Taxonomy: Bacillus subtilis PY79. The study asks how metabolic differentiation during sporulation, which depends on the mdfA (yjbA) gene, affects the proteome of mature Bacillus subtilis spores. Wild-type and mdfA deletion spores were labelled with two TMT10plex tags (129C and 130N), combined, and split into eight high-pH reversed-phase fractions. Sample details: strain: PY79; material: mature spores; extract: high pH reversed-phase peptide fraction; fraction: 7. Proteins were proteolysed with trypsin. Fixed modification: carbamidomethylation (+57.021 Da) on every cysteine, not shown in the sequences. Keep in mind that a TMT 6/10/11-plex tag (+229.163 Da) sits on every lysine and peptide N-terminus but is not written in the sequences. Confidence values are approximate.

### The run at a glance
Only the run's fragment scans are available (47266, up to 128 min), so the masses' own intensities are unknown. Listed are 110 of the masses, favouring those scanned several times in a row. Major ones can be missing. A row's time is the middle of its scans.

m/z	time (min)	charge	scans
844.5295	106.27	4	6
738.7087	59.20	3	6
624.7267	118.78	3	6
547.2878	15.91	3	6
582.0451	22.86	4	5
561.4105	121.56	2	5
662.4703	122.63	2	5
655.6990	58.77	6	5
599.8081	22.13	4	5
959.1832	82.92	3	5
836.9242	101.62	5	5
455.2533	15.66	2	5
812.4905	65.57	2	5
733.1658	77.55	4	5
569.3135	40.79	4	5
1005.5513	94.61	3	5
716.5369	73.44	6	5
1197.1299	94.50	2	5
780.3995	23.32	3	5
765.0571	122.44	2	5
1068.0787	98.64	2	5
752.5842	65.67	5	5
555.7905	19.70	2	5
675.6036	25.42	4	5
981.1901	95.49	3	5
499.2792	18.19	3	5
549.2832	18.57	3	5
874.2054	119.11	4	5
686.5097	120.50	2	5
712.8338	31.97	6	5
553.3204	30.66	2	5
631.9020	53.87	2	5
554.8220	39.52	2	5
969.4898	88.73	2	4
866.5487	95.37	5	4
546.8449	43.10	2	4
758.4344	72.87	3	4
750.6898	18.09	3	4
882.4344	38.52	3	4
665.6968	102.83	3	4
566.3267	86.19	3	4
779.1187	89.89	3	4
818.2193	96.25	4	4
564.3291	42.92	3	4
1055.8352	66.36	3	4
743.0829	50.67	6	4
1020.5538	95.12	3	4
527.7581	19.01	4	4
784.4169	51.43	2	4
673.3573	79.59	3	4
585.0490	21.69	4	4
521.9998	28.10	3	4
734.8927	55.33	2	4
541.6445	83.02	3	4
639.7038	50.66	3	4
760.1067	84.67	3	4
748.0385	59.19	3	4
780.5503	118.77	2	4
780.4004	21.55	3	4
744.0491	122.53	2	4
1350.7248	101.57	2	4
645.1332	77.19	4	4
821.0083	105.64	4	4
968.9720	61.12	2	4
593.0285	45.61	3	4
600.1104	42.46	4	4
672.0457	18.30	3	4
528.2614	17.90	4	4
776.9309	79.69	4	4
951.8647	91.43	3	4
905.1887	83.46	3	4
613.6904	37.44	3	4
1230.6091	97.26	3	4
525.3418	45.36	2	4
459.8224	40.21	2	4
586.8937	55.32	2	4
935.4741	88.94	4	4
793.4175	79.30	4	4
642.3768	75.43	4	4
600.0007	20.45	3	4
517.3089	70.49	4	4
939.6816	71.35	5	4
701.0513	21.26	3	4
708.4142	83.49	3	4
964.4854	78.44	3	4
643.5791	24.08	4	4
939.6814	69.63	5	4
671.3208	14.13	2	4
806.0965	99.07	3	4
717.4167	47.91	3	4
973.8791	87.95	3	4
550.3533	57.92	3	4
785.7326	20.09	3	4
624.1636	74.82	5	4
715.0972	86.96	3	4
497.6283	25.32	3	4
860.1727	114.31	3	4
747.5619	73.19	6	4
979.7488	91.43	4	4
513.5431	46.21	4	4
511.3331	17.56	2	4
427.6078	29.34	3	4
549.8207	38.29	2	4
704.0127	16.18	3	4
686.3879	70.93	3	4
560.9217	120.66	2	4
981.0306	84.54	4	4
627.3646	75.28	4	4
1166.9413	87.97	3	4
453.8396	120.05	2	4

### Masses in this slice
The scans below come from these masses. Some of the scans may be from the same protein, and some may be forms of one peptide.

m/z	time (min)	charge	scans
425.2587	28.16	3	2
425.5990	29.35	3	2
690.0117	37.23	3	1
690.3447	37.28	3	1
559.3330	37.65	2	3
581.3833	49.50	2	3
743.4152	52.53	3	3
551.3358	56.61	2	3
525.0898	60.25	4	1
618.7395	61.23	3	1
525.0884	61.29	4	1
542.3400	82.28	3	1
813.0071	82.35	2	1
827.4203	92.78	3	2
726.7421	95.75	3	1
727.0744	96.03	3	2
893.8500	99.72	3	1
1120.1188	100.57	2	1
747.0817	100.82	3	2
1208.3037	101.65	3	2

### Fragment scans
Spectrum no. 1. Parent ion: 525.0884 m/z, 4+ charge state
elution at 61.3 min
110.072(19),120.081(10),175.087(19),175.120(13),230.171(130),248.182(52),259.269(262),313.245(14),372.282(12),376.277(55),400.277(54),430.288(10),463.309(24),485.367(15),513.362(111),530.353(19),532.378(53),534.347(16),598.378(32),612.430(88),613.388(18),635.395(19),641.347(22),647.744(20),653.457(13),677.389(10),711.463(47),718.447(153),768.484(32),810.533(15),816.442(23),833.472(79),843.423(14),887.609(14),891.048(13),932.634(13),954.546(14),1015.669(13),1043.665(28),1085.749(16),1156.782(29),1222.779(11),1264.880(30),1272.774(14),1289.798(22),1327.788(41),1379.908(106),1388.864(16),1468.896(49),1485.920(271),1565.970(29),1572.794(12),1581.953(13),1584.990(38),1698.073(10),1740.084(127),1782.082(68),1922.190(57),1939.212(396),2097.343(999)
Fragment assignments:
intact tag 230.171
a2 372.282
y1 376.277
b2 400.277
a3 485.367
b3 513.362
y2 532.378
b4 612.430
internal-PVVK 653.457
y4 718.447
internal-PVVKN(+0.98) 768.484
y5-NH3 816.442
y5 833.472
b8 1264.880
y7-NH3 1272.774
y7 1289.798
b9 1379.908
y8 1388.864
y9-NH3 1468.896
y9 1485.920
b11 1565.970
y10 1584.990
y11 1698.073
parent 2097.343
Top candidate: GLLVPVVKN(+0.98)ADRK (99%)
Source protein: Dihydrolipoyllysine-residue acetyltransferase component of pyruvate dehydrogenase complex (pdhC, P21883)

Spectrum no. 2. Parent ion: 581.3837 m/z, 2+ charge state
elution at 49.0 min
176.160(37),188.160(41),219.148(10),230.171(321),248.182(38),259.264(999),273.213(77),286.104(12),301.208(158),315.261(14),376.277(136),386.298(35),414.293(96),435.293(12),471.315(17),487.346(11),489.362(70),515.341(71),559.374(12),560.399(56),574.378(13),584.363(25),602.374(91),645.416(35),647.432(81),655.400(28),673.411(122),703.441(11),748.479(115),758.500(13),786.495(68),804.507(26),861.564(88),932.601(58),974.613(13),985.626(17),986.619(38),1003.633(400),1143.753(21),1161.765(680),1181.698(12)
Fragment assignments:
intact tag 230.171
a1 273.213
b1 301.208
y1 376.277
a2 386.298
b2 414.293
a3 487.346
y2 489.362
b3 515.341
y3 560.399
a4 574.378
b4-H2O 584.363
b4 602.374
a5 645.416
y4 647.432
b5-H2O 655.400
b5 673.411
y5 748.479
a6 758.500
b6 786.495
y6 861.564
parent 1161.765
Top candidate: ALTSALK (99%)
Source protein: Dihydrolipoyllysine-residue acetyltransferase component of pyruvate dehydrogenase complex (pdhC, P21883)

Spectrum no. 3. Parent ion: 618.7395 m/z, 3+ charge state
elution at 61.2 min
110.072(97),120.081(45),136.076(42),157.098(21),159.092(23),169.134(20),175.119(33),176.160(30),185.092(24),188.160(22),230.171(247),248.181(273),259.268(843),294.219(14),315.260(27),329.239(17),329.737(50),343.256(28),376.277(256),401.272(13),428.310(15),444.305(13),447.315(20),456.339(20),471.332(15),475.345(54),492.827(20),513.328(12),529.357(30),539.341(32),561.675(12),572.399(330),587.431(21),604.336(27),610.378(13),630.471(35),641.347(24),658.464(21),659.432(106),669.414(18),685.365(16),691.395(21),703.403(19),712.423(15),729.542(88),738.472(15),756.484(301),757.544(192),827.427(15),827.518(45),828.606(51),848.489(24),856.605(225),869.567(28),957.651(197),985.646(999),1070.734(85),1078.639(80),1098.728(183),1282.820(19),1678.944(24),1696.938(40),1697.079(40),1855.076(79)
Fragment assignments:
internal-PS-CO 157.098
internal-PS 185.092
intact tag 230.171
b1 2+ 294.219
b2 2+ 329.737
y1 376.277
y2 475.345
y3 572.399
b1 587.431
a2 630.471
b2 658.464
y4 659.432
a3 729.542
y5-H2O 738.472
y5 756.484
a4 828.606
b4 856.605
y6 869.567
a5 957.651
b5 985.646
a6 1070.734
b6 1098.728
b8 1282.820
Top candidate: KAVVEIPSPVK (99%)
Source protein: Dihydrolipoyllysine-residue acetyltransferase component of pyruvate dehydrogenase complex (pdhC, P21883)

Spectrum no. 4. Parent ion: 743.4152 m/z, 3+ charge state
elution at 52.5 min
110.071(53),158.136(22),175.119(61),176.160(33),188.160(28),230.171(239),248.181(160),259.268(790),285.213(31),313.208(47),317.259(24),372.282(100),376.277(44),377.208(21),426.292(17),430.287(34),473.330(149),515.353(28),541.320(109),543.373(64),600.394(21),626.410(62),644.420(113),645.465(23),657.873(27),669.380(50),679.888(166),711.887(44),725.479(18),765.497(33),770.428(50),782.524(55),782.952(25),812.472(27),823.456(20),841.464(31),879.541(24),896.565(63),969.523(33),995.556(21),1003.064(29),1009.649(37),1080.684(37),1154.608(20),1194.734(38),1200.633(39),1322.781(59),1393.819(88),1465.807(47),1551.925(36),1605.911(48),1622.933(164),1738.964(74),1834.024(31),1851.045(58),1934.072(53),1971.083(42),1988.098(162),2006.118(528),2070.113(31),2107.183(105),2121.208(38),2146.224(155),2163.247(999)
Fragment assignments:
Imm-H 110.071
y1 175.119
intact tag 230.171
b1 377.208
b2-CH4SO 426.292
y2-NH3 515.353
b3-CH4SO 541.320
y3 645.465
b5-CH4SO 669.380
y4-NH3 765.497
b6-CH4SO 770.428
y4 782.524
b7-CH4SO 841.464
y5-NH3 879.541
y5 896.565
b8-CH4SO 969.523
y6 1009.649
y7 1080.684
b10-CH4SO 1154.608
y8 1194.734
y9 1322.781
y10 1393.819
y13-NH3 1605.911
y13 1622.933
y15-NH3 1834.024
y15 1851.045
Top candidate: M(+15.99)IDGATAQNALNHIKR picked at isotope +1 (99%)
Source protein: Dihydrolipoyllysine-residue acetyltransferase component of pyruvate dehydrogenase complex (pdhC, P21883)

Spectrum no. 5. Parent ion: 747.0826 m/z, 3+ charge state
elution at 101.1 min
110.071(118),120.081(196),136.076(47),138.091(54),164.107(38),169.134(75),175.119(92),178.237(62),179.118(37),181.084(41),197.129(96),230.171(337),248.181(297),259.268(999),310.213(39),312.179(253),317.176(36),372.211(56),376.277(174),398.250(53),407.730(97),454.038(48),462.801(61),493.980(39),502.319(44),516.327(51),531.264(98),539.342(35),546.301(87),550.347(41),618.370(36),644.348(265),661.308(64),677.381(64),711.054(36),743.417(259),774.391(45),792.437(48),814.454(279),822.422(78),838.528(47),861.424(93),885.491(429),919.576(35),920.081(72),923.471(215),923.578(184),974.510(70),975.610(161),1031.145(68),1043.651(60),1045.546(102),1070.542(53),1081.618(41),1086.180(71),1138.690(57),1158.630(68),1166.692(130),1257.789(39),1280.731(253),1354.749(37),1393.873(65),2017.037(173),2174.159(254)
Fragment assignments:
Imm-H 110.071
Imm-F 120.081
y1 175.119
intact tag 230.171
internal-PVL 310.213
y2 312.179
b3 531.264
b4 644.348
y5 661.308
b5 743.417
y6 774.391
b6 814.454
y7 861.424
b7 885.491
y8 974.510
y9 1045.546
b9 1081.618
y10 1158.630
y12 1354.749
Top candidate: DGEIVAAPVLALSLSFDHR (99%)
Source protein: Dihydrolipoyllysine-residue acetyltransferase component of pyruvate dehydrogenase complex (pdhC, P21883)

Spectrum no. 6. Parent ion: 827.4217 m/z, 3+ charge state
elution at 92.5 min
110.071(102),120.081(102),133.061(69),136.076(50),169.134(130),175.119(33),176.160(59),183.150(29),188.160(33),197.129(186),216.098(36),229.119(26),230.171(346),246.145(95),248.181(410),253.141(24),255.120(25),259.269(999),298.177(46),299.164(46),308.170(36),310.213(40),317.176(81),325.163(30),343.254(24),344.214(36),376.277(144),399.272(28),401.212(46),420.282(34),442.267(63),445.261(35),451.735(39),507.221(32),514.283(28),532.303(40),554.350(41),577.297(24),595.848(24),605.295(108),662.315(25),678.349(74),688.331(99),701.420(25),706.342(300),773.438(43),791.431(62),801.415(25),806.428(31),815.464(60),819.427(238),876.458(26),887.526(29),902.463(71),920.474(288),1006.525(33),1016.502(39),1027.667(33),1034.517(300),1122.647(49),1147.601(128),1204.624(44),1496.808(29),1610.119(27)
Fragment assignments:
Imm-F 120.081
y1 133.061
internal-GSA 216.098
y2-NH3 229.119
intact tag 230.171
y2 246.145
internal-TPV 298.177
internal-PVI 310.213
y4 442.267
b3 445.261
a4 577.297
b4 605.295
a5 678.349
b5-H2O 688.331
b5 706.342
a6 791.431
b6-H2O 801.415
b6 819.427
y7 876.458
b7-H2O 902.463
b7 920.474
a8 1006.525
b8-H2O 1016.502
b8 1034.517
b9 1147.601
b10 1204.624
Top candidate: GASCTITNIGSAGGQWFTPVIN (99%)
Source protein: Dihydrolipoyllysine-residue acetyltransferase component of pyruvate dehydrogenase complex (pdhC, P21883)

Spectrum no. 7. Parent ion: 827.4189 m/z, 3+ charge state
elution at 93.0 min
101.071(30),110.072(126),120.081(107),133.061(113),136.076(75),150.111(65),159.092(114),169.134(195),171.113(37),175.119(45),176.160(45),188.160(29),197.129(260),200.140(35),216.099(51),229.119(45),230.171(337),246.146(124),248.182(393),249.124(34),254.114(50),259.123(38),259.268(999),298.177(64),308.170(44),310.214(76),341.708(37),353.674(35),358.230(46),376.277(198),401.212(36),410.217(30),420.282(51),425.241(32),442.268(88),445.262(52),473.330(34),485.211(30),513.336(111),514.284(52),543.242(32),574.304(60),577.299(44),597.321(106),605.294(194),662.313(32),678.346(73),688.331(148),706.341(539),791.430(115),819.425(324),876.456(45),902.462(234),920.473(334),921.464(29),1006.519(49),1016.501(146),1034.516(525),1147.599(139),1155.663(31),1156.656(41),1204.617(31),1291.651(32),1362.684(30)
Same precursor as scan 6. The peaks in common include that scan's b7, b8, b9, b10, y1, y2, y4 and y7.
Fragment assignments:
Imm-Q 101.071
Imm-F 120.081
y1 133.061
Imm-W 159.092
internal-PV-CO 169.134
internal-IG 171.113
internal-PV 197.129
internal-TN 216.099
y2-NH3 229.119
intact tag 230.171
y2 246.146
internal-FT 249.124
internal-TPV 298.177
internal-PVI 310.214
b2 358.230
y4-NH3 425.241
y4 442.268
b3 445.262
a4 577.299
b4 605.294
a5 678.346
b5-H2O 688.331
b5 706.341
a6 791.430
b6 819.425
y7 876.456
b7-H2O 902.462
b7 920.473
a8 1006.519
b8-H2O 1016.501
b8 1034.516
b9 1147.599
b10 1204.617
b11 1291.651
b12 1362.684
Top candidate: GASCTITNIGSAGGQWFTPVIN (99%)
Source protein: Dihydrolipoyllysine-residue acetyltransferase component of pyruvate dehydrogenase complex (pdhC, P21883)

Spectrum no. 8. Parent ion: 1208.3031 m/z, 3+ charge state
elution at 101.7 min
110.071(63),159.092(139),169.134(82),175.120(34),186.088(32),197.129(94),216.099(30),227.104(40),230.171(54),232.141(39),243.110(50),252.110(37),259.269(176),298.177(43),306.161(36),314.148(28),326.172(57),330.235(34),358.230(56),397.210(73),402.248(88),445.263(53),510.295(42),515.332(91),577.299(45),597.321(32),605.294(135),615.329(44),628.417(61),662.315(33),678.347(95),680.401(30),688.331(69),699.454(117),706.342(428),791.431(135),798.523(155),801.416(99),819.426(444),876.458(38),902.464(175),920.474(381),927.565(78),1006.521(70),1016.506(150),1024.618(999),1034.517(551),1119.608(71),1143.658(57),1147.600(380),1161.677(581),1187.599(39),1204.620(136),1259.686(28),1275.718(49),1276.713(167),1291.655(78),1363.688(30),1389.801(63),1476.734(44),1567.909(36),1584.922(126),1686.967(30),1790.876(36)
Relative to scan 6, the neutral mass is about 1142.64 Da heavier. The peaks in common include that scan's b3, b4, b5, b6, b7, b8, b9 and b10. Moved by the same mass: scan 6's y1 to 1275.718 (y12 here), y4 to 1584.922 (y15 here).
Fragment assignments:
Imm-H 110.071
Imm-W 159.092
internal-PV-CO 169.134
y1 175.120
internal-GQ 186.088
internal-PV 197.129
internal-TN 216.099
internal-PE 227.104
intact tag 230.171
y2 232.141
internal-GGQ 243.110
internal-NH 252.110
internal-TPV 298.177
internal-AGGQ 314.148
internal-PEV 326.172
a2 330.235
b2 358.230
internal-PEVA 397.210
y4 402.248
b3 445.263
internal-PEVAI 510.295
y5 515.332
a4 577.299
b4 605.294
y6 628.417
a5 678.347
b5-H2O 688.331
y7 699.454
b5 706.342
a6 791.431
y8 798.523
b6-H2O 801.416
b6 819.426
b7-H2O 902.464
b7 920.474
y9 927.565
a8 1006.521
b8-H2O 1016.506
y10 1024.618
b8 1034.517
a9 1119.608
y11-H2O 1143.658
b9 1147.600
y11 1161.677
b10-NH3 1187.599
b10 1204.620
y12 1275.718
b11 1291.655
b14 1476.734
y15-NH3 1567.909
y15 1584.922
b16 1790.876
Top candidate: GASCTITNIGSAGGQWFTPVINHPEVAILGIGR (99%)
Source protein: Dihydrolipoyllysine-residue acetyltransferase component of pyruvate dehydrogenase complex (pdhC, P21883)

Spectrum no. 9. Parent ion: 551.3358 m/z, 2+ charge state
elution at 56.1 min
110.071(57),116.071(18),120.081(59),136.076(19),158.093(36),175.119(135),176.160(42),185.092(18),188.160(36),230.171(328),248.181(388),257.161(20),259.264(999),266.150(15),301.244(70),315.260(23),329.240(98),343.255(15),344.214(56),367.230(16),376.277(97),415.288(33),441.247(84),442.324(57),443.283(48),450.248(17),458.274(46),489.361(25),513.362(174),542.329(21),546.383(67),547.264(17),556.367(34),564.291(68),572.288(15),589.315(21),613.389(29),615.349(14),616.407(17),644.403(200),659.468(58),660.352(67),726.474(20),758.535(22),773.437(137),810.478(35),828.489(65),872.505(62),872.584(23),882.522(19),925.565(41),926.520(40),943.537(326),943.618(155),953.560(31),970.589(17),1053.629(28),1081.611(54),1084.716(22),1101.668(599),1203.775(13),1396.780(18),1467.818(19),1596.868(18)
Fragment assignments:
y1-NH3 158.093
y1 175.119
intact tag 230.171
y2-NH3 257.161
a1 301.244
b1 329.240
y4-NH3 441.247
b2 442.324
y4 458.274
b3 513.362
parent-H2O 2+ 542.329
y5-NH3 572.288
y5 589.315
a4 616.407
b4 644.403
y6 660.352
y7 773.437
b6-H2O 810.478
b6 828.489
parent 1101.668
Top candidate: VIAMPSVR (99%)
Source protein: Dihydrolipoyllysine-residue acetyltransferase component of pyruvate dehydrogenase complex (pdhC, P21883)

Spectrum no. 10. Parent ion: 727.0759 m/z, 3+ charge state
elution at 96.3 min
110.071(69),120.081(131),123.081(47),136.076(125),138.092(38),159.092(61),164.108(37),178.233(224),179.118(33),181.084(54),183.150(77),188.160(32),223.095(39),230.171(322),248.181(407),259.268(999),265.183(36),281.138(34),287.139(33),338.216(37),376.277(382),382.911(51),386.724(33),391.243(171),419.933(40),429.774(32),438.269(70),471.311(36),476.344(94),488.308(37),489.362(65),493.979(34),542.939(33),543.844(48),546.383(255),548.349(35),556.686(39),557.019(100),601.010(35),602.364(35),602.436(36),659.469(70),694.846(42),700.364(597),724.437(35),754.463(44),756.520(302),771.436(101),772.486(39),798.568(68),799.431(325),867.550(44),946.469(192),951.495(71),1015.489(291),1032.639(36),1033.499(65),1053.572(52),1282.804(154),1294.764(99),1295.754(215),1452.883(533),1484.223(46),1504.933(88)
Fragment assignments:
Imm-H 110.071
Imm-F 120.081
intact tag 230.171
y3-NH3 2+ 265.183
y1 376.277
b2 438.269
y2 489.362
y3 546.383
y4 659.469
b4 700.364
y5 756.520
a5 771.436
b5 799.431
y6-H2O 867.550
b6 946.469
b7-H2O 1015.489
y7 1032.639
b7 1033.499
Top candidate: AHFDVM(+15.99)SIFEPLGIK picked at isotope +1 (99%)
Source protein: Phosphatase YwpJ (ywpJ, P94592)

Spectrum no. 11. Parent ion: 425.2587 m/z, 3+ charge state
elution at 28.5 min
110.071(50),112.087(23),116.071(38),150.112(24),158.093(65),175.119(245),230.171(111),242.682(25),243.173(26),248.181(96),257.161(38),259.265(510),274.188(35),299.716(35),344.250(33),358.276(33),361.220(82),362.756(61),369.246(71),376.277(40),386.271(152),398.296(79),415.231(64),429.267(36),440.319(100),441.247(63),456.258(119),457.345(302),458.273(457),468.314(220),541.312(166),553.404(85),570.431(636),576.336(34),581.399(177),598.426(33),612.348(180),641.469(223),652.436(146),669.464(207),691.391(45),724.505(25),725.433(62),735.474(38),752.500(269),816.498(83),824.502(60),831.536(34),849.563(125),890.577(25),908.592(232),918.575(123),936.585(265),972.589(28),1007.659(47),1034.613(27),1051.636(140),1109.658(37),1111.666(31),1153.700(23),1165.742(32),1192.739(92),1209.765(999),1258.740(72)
Against scan 9, the neutral mass is about 172.10 Da heavier. The peaks in common include that scan's y1 and y4. Moved by the same mass: that scan's b4 to 816.498 (b5 here).
Fragment assignments:
Imm-R-NH3 112.087
y1-NH3 158.093
y1 175.119
intact tag 230.171
b2 2+ 243.173
y2-NH3 257.161
y2 274.188
b3 2+ 299.716
a1 358.276
y3 361.220
b1 386.271
y4-NH3 441.247
a2 457.345
y4 458.273
b2-NH3 468.314
y5-CH4SO 541.312
a3 570.431
b3-NH3 581.399
b3 598.426
y6-CH4SO 612.348
a4 641.469
b4-NH3 652.436
b4 669.464
y7-CH4SO 725.433
b5-CH4SO 752.500
b5 816.498
y8-CH4SO 824.502
b7-CH4SO 936.585
Top candidate: RVIAM(+15.99)PSVR (99%)
Source protein: Dihydrolipoyllysine-residue acetyltransferase component of pyruvate dehydrogenase complex (pdhC, P21883)

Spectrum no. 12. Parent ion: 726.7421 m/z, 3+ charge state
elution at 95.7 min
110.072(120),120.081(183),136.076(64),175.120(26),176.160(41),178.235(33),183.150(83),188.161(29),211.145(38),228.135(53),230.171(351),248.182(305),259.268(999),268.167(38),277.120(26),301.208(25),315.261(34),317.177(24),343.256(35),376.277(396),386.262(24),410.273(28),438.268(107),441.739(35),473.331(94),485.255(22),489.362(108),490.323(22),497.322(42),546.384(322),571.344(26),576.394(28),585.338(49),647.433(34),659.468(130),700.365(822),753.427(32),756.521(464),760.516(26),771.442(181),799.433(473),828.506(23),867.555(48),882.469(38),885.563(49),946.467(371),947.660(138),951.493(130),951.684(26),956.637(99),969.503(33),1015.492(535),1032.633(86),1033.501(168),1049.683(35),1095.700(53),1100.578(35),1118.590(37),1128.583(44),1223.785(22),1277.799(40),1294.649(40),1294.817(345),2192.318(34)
Fragment assignments:
Imm-H 110.072
Imm-F 120.081
internal-PL-CO 183.150
internal-PL 211.145
intact tag 230.171
internal-PLG 268.167
internal-FE 277.120
b1 301.208
y1 376.277
a2 410.273
b2 438.268
y2 489.362
y3 546.384
b3 585.338
y4 659.468
b4 700.365
y5 756.521
a5 771.442
b5 799.433
y6-H2O 867.555
b6-CH4SO 882.469
y6 885.563
b6 946.467
b7-CH4SO 969.503
b7-H2O 1015.492
y7 1032.633
b7 1033.501
b8-H2O 1128.583
Top candidate: AHFDVM(+15.99)SIFEPLGIK (99%)
Source protein: Phosphatase YwpJ (ywpJ, P94592)

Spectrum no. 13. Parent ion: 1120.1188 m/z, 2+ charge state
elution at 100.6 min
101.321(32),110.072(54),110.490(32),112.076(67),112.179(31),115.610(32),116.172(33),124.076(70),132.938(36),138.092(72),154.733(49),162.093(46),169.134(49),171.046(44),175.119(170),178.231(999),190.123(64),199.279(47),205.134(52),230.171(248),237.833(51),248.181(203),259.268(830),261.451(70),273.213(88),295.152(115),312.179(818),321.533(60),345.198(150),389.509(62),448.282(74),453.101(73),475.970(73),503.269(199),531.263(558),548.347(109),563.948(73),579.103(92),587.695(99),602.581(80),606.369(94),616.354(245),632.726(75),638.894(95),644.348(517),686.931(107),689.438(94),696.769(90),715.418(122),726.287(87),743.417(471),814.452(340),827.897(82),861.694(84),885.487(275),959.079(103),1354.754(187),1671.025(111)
The same neutral mass as scan 5, in a different charge state. The peaks in common include scan 5's b3, b4, b5, b6, b7, y1, y2 and y12.
Fragment assignments:
Imm-H 110.072
y1 175.119
intact tag 230.171
y2-NH3 295.152
y2 312.179
b1 345.198
a3 503.269
b3 531.263
a4 616.354
b4 644.348
a5 715.418
b5 743.417
b6 814.452
b7 885.487
y12 1354.754
Top candidate: DGEIVAAPVLALSLSFDHR (90%)
Source protein: Dihydrolipoyllysine-residue acetyltransferase component of pyruvate dehydrogenase complex (pdhC, P21883)

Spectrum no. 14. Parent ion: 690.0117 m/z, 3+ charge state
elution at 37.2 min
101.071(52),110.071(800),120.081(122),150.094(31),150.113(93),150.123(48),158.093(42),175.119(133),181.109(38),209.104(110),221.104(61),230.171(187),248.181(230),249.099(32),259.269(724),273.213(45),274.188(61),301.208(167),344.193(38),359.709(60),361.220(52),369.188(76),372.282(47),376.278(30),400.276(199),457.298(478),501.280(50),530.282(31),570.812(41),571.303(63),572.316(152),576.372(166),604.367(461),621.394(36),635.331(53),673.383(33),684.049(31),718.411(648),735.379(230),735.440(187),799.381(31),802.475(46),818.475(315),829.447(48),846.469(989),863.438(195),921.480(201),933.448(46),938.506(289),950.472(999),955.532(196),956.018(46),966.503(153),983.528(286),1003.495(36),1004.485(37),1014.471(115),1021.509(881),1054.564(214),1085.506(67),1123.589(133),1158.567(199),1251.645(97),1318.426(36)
Fragment assignments:
Imm-Q 101.071
Imm-H 110.071
Imm-F 120.081
y1-NH3 158.093
y1 175.119
internal-HA-CO 181.109
internal-HA 209.104
intact tag 230.171
a1 273.213
y2 274.188
b1 301.208
y3-NH3 344.193
y3 361.220
a2 372.282
b2 400.276
b3 457.298
y5-CH4SO 501.280
b9 2+ 571.303
y6-CH4SO 572.316
a4 576.372
b4 604.367
b10 2+ 635.331
b5 718.411
y7-CH4SO 735.379
y7 799.381
a6 818.475
b6-NH3 829.447
b6 846.469
y8-CH4SO 863.438
y9-CH4SO 950.472
a7 955.532
b7-NH3 966.503
b7 983.528
y9 1014.471
y10-CH4SO 1021.509
b8 1054.564
y10 1085.506
b9-H2O 1123.589
y11-CH4SO 1158.567
b10-H2O 1251.645
Top candidate: AVGFNQHASQYAGM(+15.99)SVR (99%)
Source protein: Guanosine ABC transporter permease protein NupP (nupP, O05254)

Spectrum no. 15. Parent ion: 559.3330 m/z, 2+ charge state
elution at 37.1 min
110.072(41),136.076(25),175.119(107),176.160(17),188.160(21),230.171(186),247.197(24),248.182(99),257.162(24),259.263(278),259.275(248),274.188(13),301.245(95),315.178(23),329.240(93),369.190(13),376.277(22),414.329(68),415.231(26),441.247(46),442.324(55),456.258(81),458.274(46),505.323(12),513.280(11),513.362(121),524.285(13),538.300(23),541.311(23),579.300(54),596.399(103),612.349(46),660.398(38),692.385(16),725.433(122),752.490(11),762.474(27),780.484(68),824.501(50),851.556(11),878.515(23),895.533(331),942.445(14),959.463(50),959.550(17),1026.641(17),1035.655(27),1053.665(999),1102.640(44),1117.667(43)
Compared with scan 9, the neutral mass is about 15.99 Da heavier. Shared peaks include that scan's b1, b2, b3, y1 and y4. Moved by the same mass: that scan's b4 to 660.398.
Fragment assignments:
y1 175.119
intact tag 230.171
y2-NH3 257.162
y2 274.188
a1 301.245
b1 329.240
a2 414.329
y4-NH3 441.247
b2 442.324
y4 458.274
b3 513.362
y5-CH4SO 541.311
b4-CH4SO 596.399
y6-CH4SO 612.349
b4 660.398
y7-CH4SO 725.433
b6-CH4SO 780.484
parent 1117.667
Top candidate: VIAM(+15.99)PSVR (99%)
Source protein: Dihydrolipoyllysine-residue acetyltransferase component of pyruvate dehydrogenase complex (pdhC, P21883)

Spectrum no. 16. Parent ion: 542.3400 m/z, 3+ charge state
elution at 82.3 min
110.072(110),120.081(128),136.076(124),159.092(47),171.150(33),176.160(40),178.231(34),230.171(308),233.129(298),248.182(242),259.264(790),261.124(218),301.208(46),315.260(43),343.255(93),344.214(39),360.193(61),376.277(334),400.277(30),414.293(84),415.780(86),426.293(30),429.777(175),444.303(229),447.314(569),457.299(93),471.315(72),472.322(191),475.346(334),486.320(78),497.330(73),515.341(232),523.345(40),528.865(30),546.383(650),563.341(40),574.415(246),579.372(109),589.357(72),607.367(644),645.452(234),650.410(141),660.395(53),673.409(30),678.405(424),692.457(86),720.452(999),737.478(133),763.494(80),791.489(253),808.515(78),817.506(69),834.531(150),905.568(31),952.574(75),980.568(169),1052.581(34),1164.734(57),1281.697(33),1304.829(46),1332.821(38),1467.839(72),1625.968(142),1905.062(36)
Fragment assignments:
Imm-Y 136.076
intact tag 230.171
internal-PY-CO 233.129
internal-PY 261.124
a1 315.260
b1 343.255
internal-PYV 360.193
b2-H2O 426.293
b2 444.303
y2 447.314
y3 546.383
a3 579.372
b3-H2O 589.357
b3 607.367
y4 645.452
a4 692.457
b4 720.452
y5-NH3 791.489
y5 808.515
b5 817.506
y6 905.568
a6 952.574
b6 980.568
Top candidate: LTYLPYVVKA (99%)
Source protein: Dihydrolipoyllysine-residue acetyltransferase component of pyruvate dehydrogenase complex (pdhC, P21883)

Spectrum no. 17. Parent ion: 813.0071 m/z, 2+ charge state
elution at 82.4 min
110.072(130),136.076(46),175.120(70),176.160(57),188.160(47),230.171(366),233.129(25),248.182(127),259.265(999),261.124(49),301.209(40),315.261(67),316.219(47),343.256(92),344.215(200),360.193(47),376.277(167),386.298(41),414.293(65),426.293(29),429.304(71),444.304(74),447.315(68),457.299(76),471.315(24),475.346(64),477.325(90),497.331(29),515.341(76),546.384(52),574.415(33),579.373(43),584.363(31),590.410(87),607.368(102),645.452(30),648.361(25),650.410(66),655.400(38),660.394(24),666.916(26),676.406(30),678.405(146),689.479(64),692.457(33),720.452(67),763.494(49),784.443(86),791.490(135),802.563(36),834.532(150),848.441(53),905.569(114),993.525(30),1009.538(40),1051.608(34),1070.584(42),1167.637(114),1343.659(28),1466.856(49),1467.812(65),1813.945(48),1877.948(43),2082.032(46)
The same neutral mass as scan 16, at another charge and at about the same time. Shared peaks include scan 16's b1, b2, b3, b4, y2, y3, y4 and y6.
Fragment assignments:
Imm-Y 136.076
intact tag 230.171
a1 315.261
b1 343.256
b2-H2O 426.293
y2-H2O 429.304
b2 444.304
y2 447.315
y3 546.384
a3 579.373
b3 607.368
y4 645.452
a4 692.457
b4 720.452
y5-NH3 791.490
y6 905.569
Top candidate: LTYLPYVVKA (99%)
Source protein: Dihydrolipoyllysine-residue acetyltransferase component of pyruvate dehydrogenase complex (pdhC, P21883)

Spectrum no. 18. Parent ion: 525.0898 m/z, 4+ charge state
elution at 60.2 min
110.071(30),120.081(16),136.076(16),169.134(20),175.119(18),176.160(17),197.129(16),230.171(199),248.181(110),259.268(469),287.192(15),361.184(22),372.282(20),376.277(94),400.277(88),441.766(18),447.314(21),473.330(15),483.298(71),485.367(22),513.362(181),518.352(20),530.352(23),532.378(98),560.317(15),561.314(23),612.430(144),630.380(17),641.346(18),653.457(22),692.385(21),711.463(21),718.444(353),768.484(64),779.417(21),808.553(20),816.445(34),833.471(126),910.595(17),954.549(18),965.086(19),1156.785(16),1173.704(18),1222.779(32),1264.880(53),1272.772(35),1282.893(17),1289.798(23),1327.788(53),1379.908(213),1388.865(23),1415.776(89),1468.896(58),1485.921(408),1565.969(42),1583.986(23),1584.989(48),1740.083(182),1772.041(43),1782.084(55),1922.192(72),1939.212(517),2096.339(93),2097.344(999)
The same precursor as scan 1. Shared peaks include that scan's y1, y2, y4, y5, y7, y8, y9 and y10.
Fragment assignments:
intact tag 230.171
b1 287.192
a2 372.282
y1 376.277
b2 400.277
a3 485.367
b3 513.362
y2 532.378
b4 612.430
y3-NH3 630.380
internal-PVVK 653.457
y4 718.444
internal-PVVKN(+0.98) 768.484
b6 808.553
y5-NH3 816.445
y5 833.471
y6-NH3 1173.704
b8 1264.880
y7-NH3 1272.772
y7 1289.798
b9 1379.908
y8 1388.865
y9-NH3 1468.896
y9 1485.921
b11 1565.969
y10 1584.989
parent 2097.344
Top candidate: GLLVPVVKN(+0.98)ADRK (99%)
Source protein: Dihydrolipoyllysine-residue acetyltransferase component of pyruvate dehydrogenase complex (pdhC, P21883)

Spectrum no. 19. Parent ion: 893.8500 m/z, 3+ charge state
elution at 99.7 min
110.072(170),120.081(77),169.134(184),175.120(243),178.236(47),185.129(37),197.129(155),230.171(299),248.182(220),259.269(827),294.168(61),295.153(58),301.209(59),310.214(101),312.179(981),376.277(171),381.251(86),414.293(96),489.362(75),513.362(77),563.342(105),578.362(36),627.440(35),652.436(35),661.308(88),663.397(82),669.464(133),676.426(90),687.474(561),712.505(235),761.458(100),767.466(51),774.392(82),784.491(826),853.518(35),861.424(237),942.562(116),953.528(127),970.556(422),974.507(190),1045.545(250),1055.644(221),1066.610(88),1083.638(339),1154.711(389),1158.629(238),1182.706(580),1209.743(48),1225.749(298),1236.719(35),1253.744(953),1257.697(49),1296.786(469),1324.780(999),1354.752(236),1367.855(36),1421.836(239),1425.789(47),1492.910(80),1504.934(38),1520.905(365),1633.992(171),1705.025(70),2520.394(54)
Fragment assignments:
Imm-H 110.072
Imm-F 120.081
internal-PV-CO 169.134
y1 175.120
internal-LA 185.129
internal-PV 197.129
intact tag 230.171
y2-H2O 294.168
y2-NH3 295.153
b1 301.209
internal-PVL 310.214
y2 312.179
internal-APVL 381.251
b2 414.293
b3 513.362
b4-NH3 652.436
y5 661.308
b4 669.464
b5-NH3 767.466
y6 774.392
b5 784.491
y7 861.424
a7 942.562
b7-NH3 953.528
b7 970.556
y8 974.507
y9 1045.545
a8 1055.644
b8-NH3 1066.610
b8 1083.638
a9 1154.711
y10 1158.629
b9 1182.706
a10 1225.749
b10-NH3 1236.719
b10 1253.744
y11 1257.697
a11 1296.786
b11 1324.780
y12 1354.752
b12 1421.836
y13 1425.789
a13 1492.910
b13 1520.905
b14 1633.992
b15 1705.025
Top candidate: AIVRDGEIVAAPVLALSLSFDHR picked at isotope +1 (99%)
Source protein: Dihydrolipoyllysine-residue acetyltransferase component of pyruvate dehydrogenase complex (pdhC, P21883)

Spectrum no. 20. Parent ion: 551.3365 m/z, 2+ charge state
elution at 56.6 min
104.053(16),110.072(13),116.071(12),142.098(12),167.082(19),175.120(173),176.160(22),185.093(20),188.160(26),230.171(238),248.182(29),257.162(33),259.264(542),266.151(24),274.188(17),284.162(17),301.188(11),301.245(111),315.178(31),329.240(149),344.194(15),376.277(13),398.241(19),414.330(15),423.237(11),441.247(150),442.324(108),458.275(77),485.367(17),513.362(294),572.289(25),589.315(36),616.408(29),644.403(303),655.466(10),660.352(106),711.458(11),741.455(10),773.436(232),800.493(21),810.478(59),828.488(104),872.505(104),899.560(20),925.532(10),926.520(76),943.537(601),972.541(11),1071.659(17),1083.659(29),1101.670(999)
The same precursor as scan 9. Shared peaks include scan 9's b3, b4, b6, y1, y4, y5, y6 and y7.
Fragment assignments:
Imm-M 104.053
internal-PS-H2O 167.082
y1 175.120
internal-PS 185.093
intact tag 230.171
y2-NH3 257.162
internal-PSV-H2O 266.151
y2 274.188
internal-PSV 284.162
a1 301.245
b1 329.240
y3-NH3 344.194
a2 414.330
y4-NH3 441.247
b2 442.324
y4 458.275
a3 485.367
b3 513.362
y5-NH3 572.289
y5 589.315
a4 616.408
b4 644.403
y6 660.352
b5 741.455
y7 773.436
a6 800.493
b6-H2O 810.478
b6 828.488
parent 1101.670
Top candidate: VIAMPSVR (99%)
Source protein: Dihydrolipoyllysine-residue acetyltransferase component of pyruvate dehydrogenase complex (pdhC, P21883)

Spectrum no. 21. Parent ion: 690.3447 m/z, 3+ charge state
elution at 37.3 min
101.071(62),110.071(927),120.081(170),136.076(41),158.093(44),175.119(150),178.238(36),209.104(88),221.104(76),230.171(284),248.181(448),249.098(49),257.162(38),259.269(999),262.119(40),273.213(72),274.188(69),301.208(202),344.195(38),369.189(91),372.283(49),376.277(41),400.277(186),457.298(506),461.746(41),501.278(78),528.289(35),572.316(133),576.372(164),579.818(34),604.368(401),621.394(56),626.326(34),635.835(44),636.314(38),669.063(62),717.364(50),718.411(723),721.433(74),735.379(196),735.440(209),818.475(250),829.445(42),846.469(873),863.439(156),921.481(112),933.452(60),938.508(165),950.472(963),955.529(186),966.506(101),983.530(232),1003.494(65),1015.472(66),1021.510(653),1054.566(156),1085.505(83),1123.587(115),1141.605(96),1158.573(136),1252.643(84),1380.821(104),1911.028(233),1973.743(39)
Fragment assignments:
Imm-Q 101.071
Imm-H 110.071
Imm-F 120.081
Imm-Y 136.076
y1-NH3 158.093
y1 175.119
internal-HA 209.104
intact tag 230.171
y2-NH3 257.162
internal-FN 262.119
a1 273.213
y2 274.188
b1 301.208
y3-NH3 344.195
a2 372.283
b2 400.277
b3 457.298
y5-CH4SO 501.278
y6-CH4SO 572.316
a4 576.372
b4 604.368
b10-H2O 2+ 626.326
y6 636.314
b5 718.411
y7-CH4SO 735.379
a6 818.475
b6-NH3 829.445
b6 846.469
y8-CH4SO 863.439
y9-CH4SO 950.472
a7 955.529
b7-NH3 966.506
b7 983.530
y10-CH4SO 1021.510
b8 1054.566
y10 1085.505
b9-H2O 1123.587
b9 1141.605
y11-CH4SO 1158.573
Top candidate: AVGFNQHASQYAGM(+15.99)SVR picked at isotope +1 (99%)
Source protein: Guanosine ABC transporter permease protein NupP (nupP, O05254)

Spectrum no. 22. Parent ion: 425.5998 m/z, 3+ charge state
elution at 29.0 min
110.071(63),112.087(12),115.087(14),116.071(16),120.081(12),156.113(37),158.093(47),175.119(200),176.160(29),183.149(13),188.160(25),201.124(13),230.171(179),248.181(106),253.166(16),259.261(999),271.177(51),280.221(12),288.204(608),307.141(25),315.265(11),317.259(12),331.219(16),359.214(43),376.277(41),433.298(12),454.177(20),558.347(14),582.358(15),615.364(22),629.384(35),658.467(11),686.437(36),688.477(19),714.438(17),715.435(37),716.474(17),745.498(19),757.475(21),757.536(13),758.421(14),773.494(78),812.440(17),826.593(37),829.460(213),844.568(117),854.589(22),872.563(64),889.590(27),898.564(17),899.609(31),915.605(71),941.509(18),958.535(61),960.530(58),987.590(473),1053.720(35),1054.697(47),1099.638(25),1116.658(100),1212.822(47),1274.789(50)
Fragment assignments:
Imm-R-NH3 112.087
y1-NH3 158.093
y1 175.119
intact tag 230.171
y2-NH3 271.177
y2 288.204
a1 331.219
b1 359.214
internal-KGVD 629.384
a2 688.477
b2 716.474
a3 745.498
b3 773.494
a4 844.568
b4 872.563
y6-H2O 898.564
b5 987.590
parent 1274.789
Top candidate: EKGVDIR (98%)
Source protein: Dihydrolipoyllysine-residue acetyltransferase component of pyruvate dehydrogenase complex (pdhC, P21883)

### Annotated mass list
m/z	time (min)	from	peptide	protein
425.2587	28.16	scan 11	RVIAM(+15.99)PSVR	pdhC
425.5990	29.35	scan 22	EKGVDIR	pdhC
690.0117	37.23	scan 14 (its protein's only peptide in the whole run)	AVGFNQHASQYAGM(+15.99)SVR	nupP (rests on one peptide)
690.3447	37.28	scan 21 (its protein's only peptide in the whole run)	AVGFNQHASQYAGM(+15.99)SVR picked at isotope +1	nupP (rests on one peptide)
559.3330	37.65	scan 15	VIAM(+15.99)PSVR	pdhC
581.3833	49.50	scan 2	ALTSALK	pdhC
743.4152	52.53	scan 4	M(+15.99)IDGATAQNALNHIKR picked at isotope +1	pdhC
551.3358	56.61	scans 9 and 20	VIAMPSVR	pdhC
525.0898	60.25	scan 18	GLLVPVVKN(+0.98)ADRK	pdhC
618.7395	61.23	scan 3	KAVVEIPSPVK	pdhC
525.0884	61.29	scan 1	GLLVPVVKN(+0.98)ADRK	pdhC
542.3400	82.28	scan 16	LTYLPYVVKA	pdhC
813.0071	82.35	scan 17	LTYLPYVVKA	pdhC
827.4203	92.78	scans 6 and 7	GASCTITNIGSAGGQWFTPVIN	pdhC
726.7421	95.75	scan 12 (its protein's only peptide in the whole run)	AHFDVM(+15.99)SIFEPLGIK	ywpJ (rests on one peptide)
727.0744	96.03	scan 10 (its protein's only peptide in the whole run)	AHFDVM(+15.99)SIFEPLGIK picked at isotope +1	ywpJ (rests on one peptide)
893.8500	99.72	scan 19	AIVRDGEIVAAPVLALSLSFDHR picked at isotope +1	pdhC
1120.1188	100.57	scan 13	DGEIVAAPVLALSLSFDHR	pdhC
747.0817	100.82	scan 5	DGEIVAAPVLALSLSFDHR	pdhC
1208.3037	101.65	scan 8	GASCTITNIGSAGGQWFTPVINHPEVAILGIGR	pdhC

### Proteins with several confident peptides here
- Scans 1, 2, 3, 4, 5, 6, 7, 8, 9, 11, 13, 15, 16, 17, 18, 19, 20 and 22: 12 peptides of Dihydrolipoyllysine-residue acetyltransferase component of pyruvate dehydrogenase complex (pdhC, P21883). These scans cover residues 43-53, 139-147, 152-158, 267-282, 315-327, 355-387 and 392-430 of its 442 residues.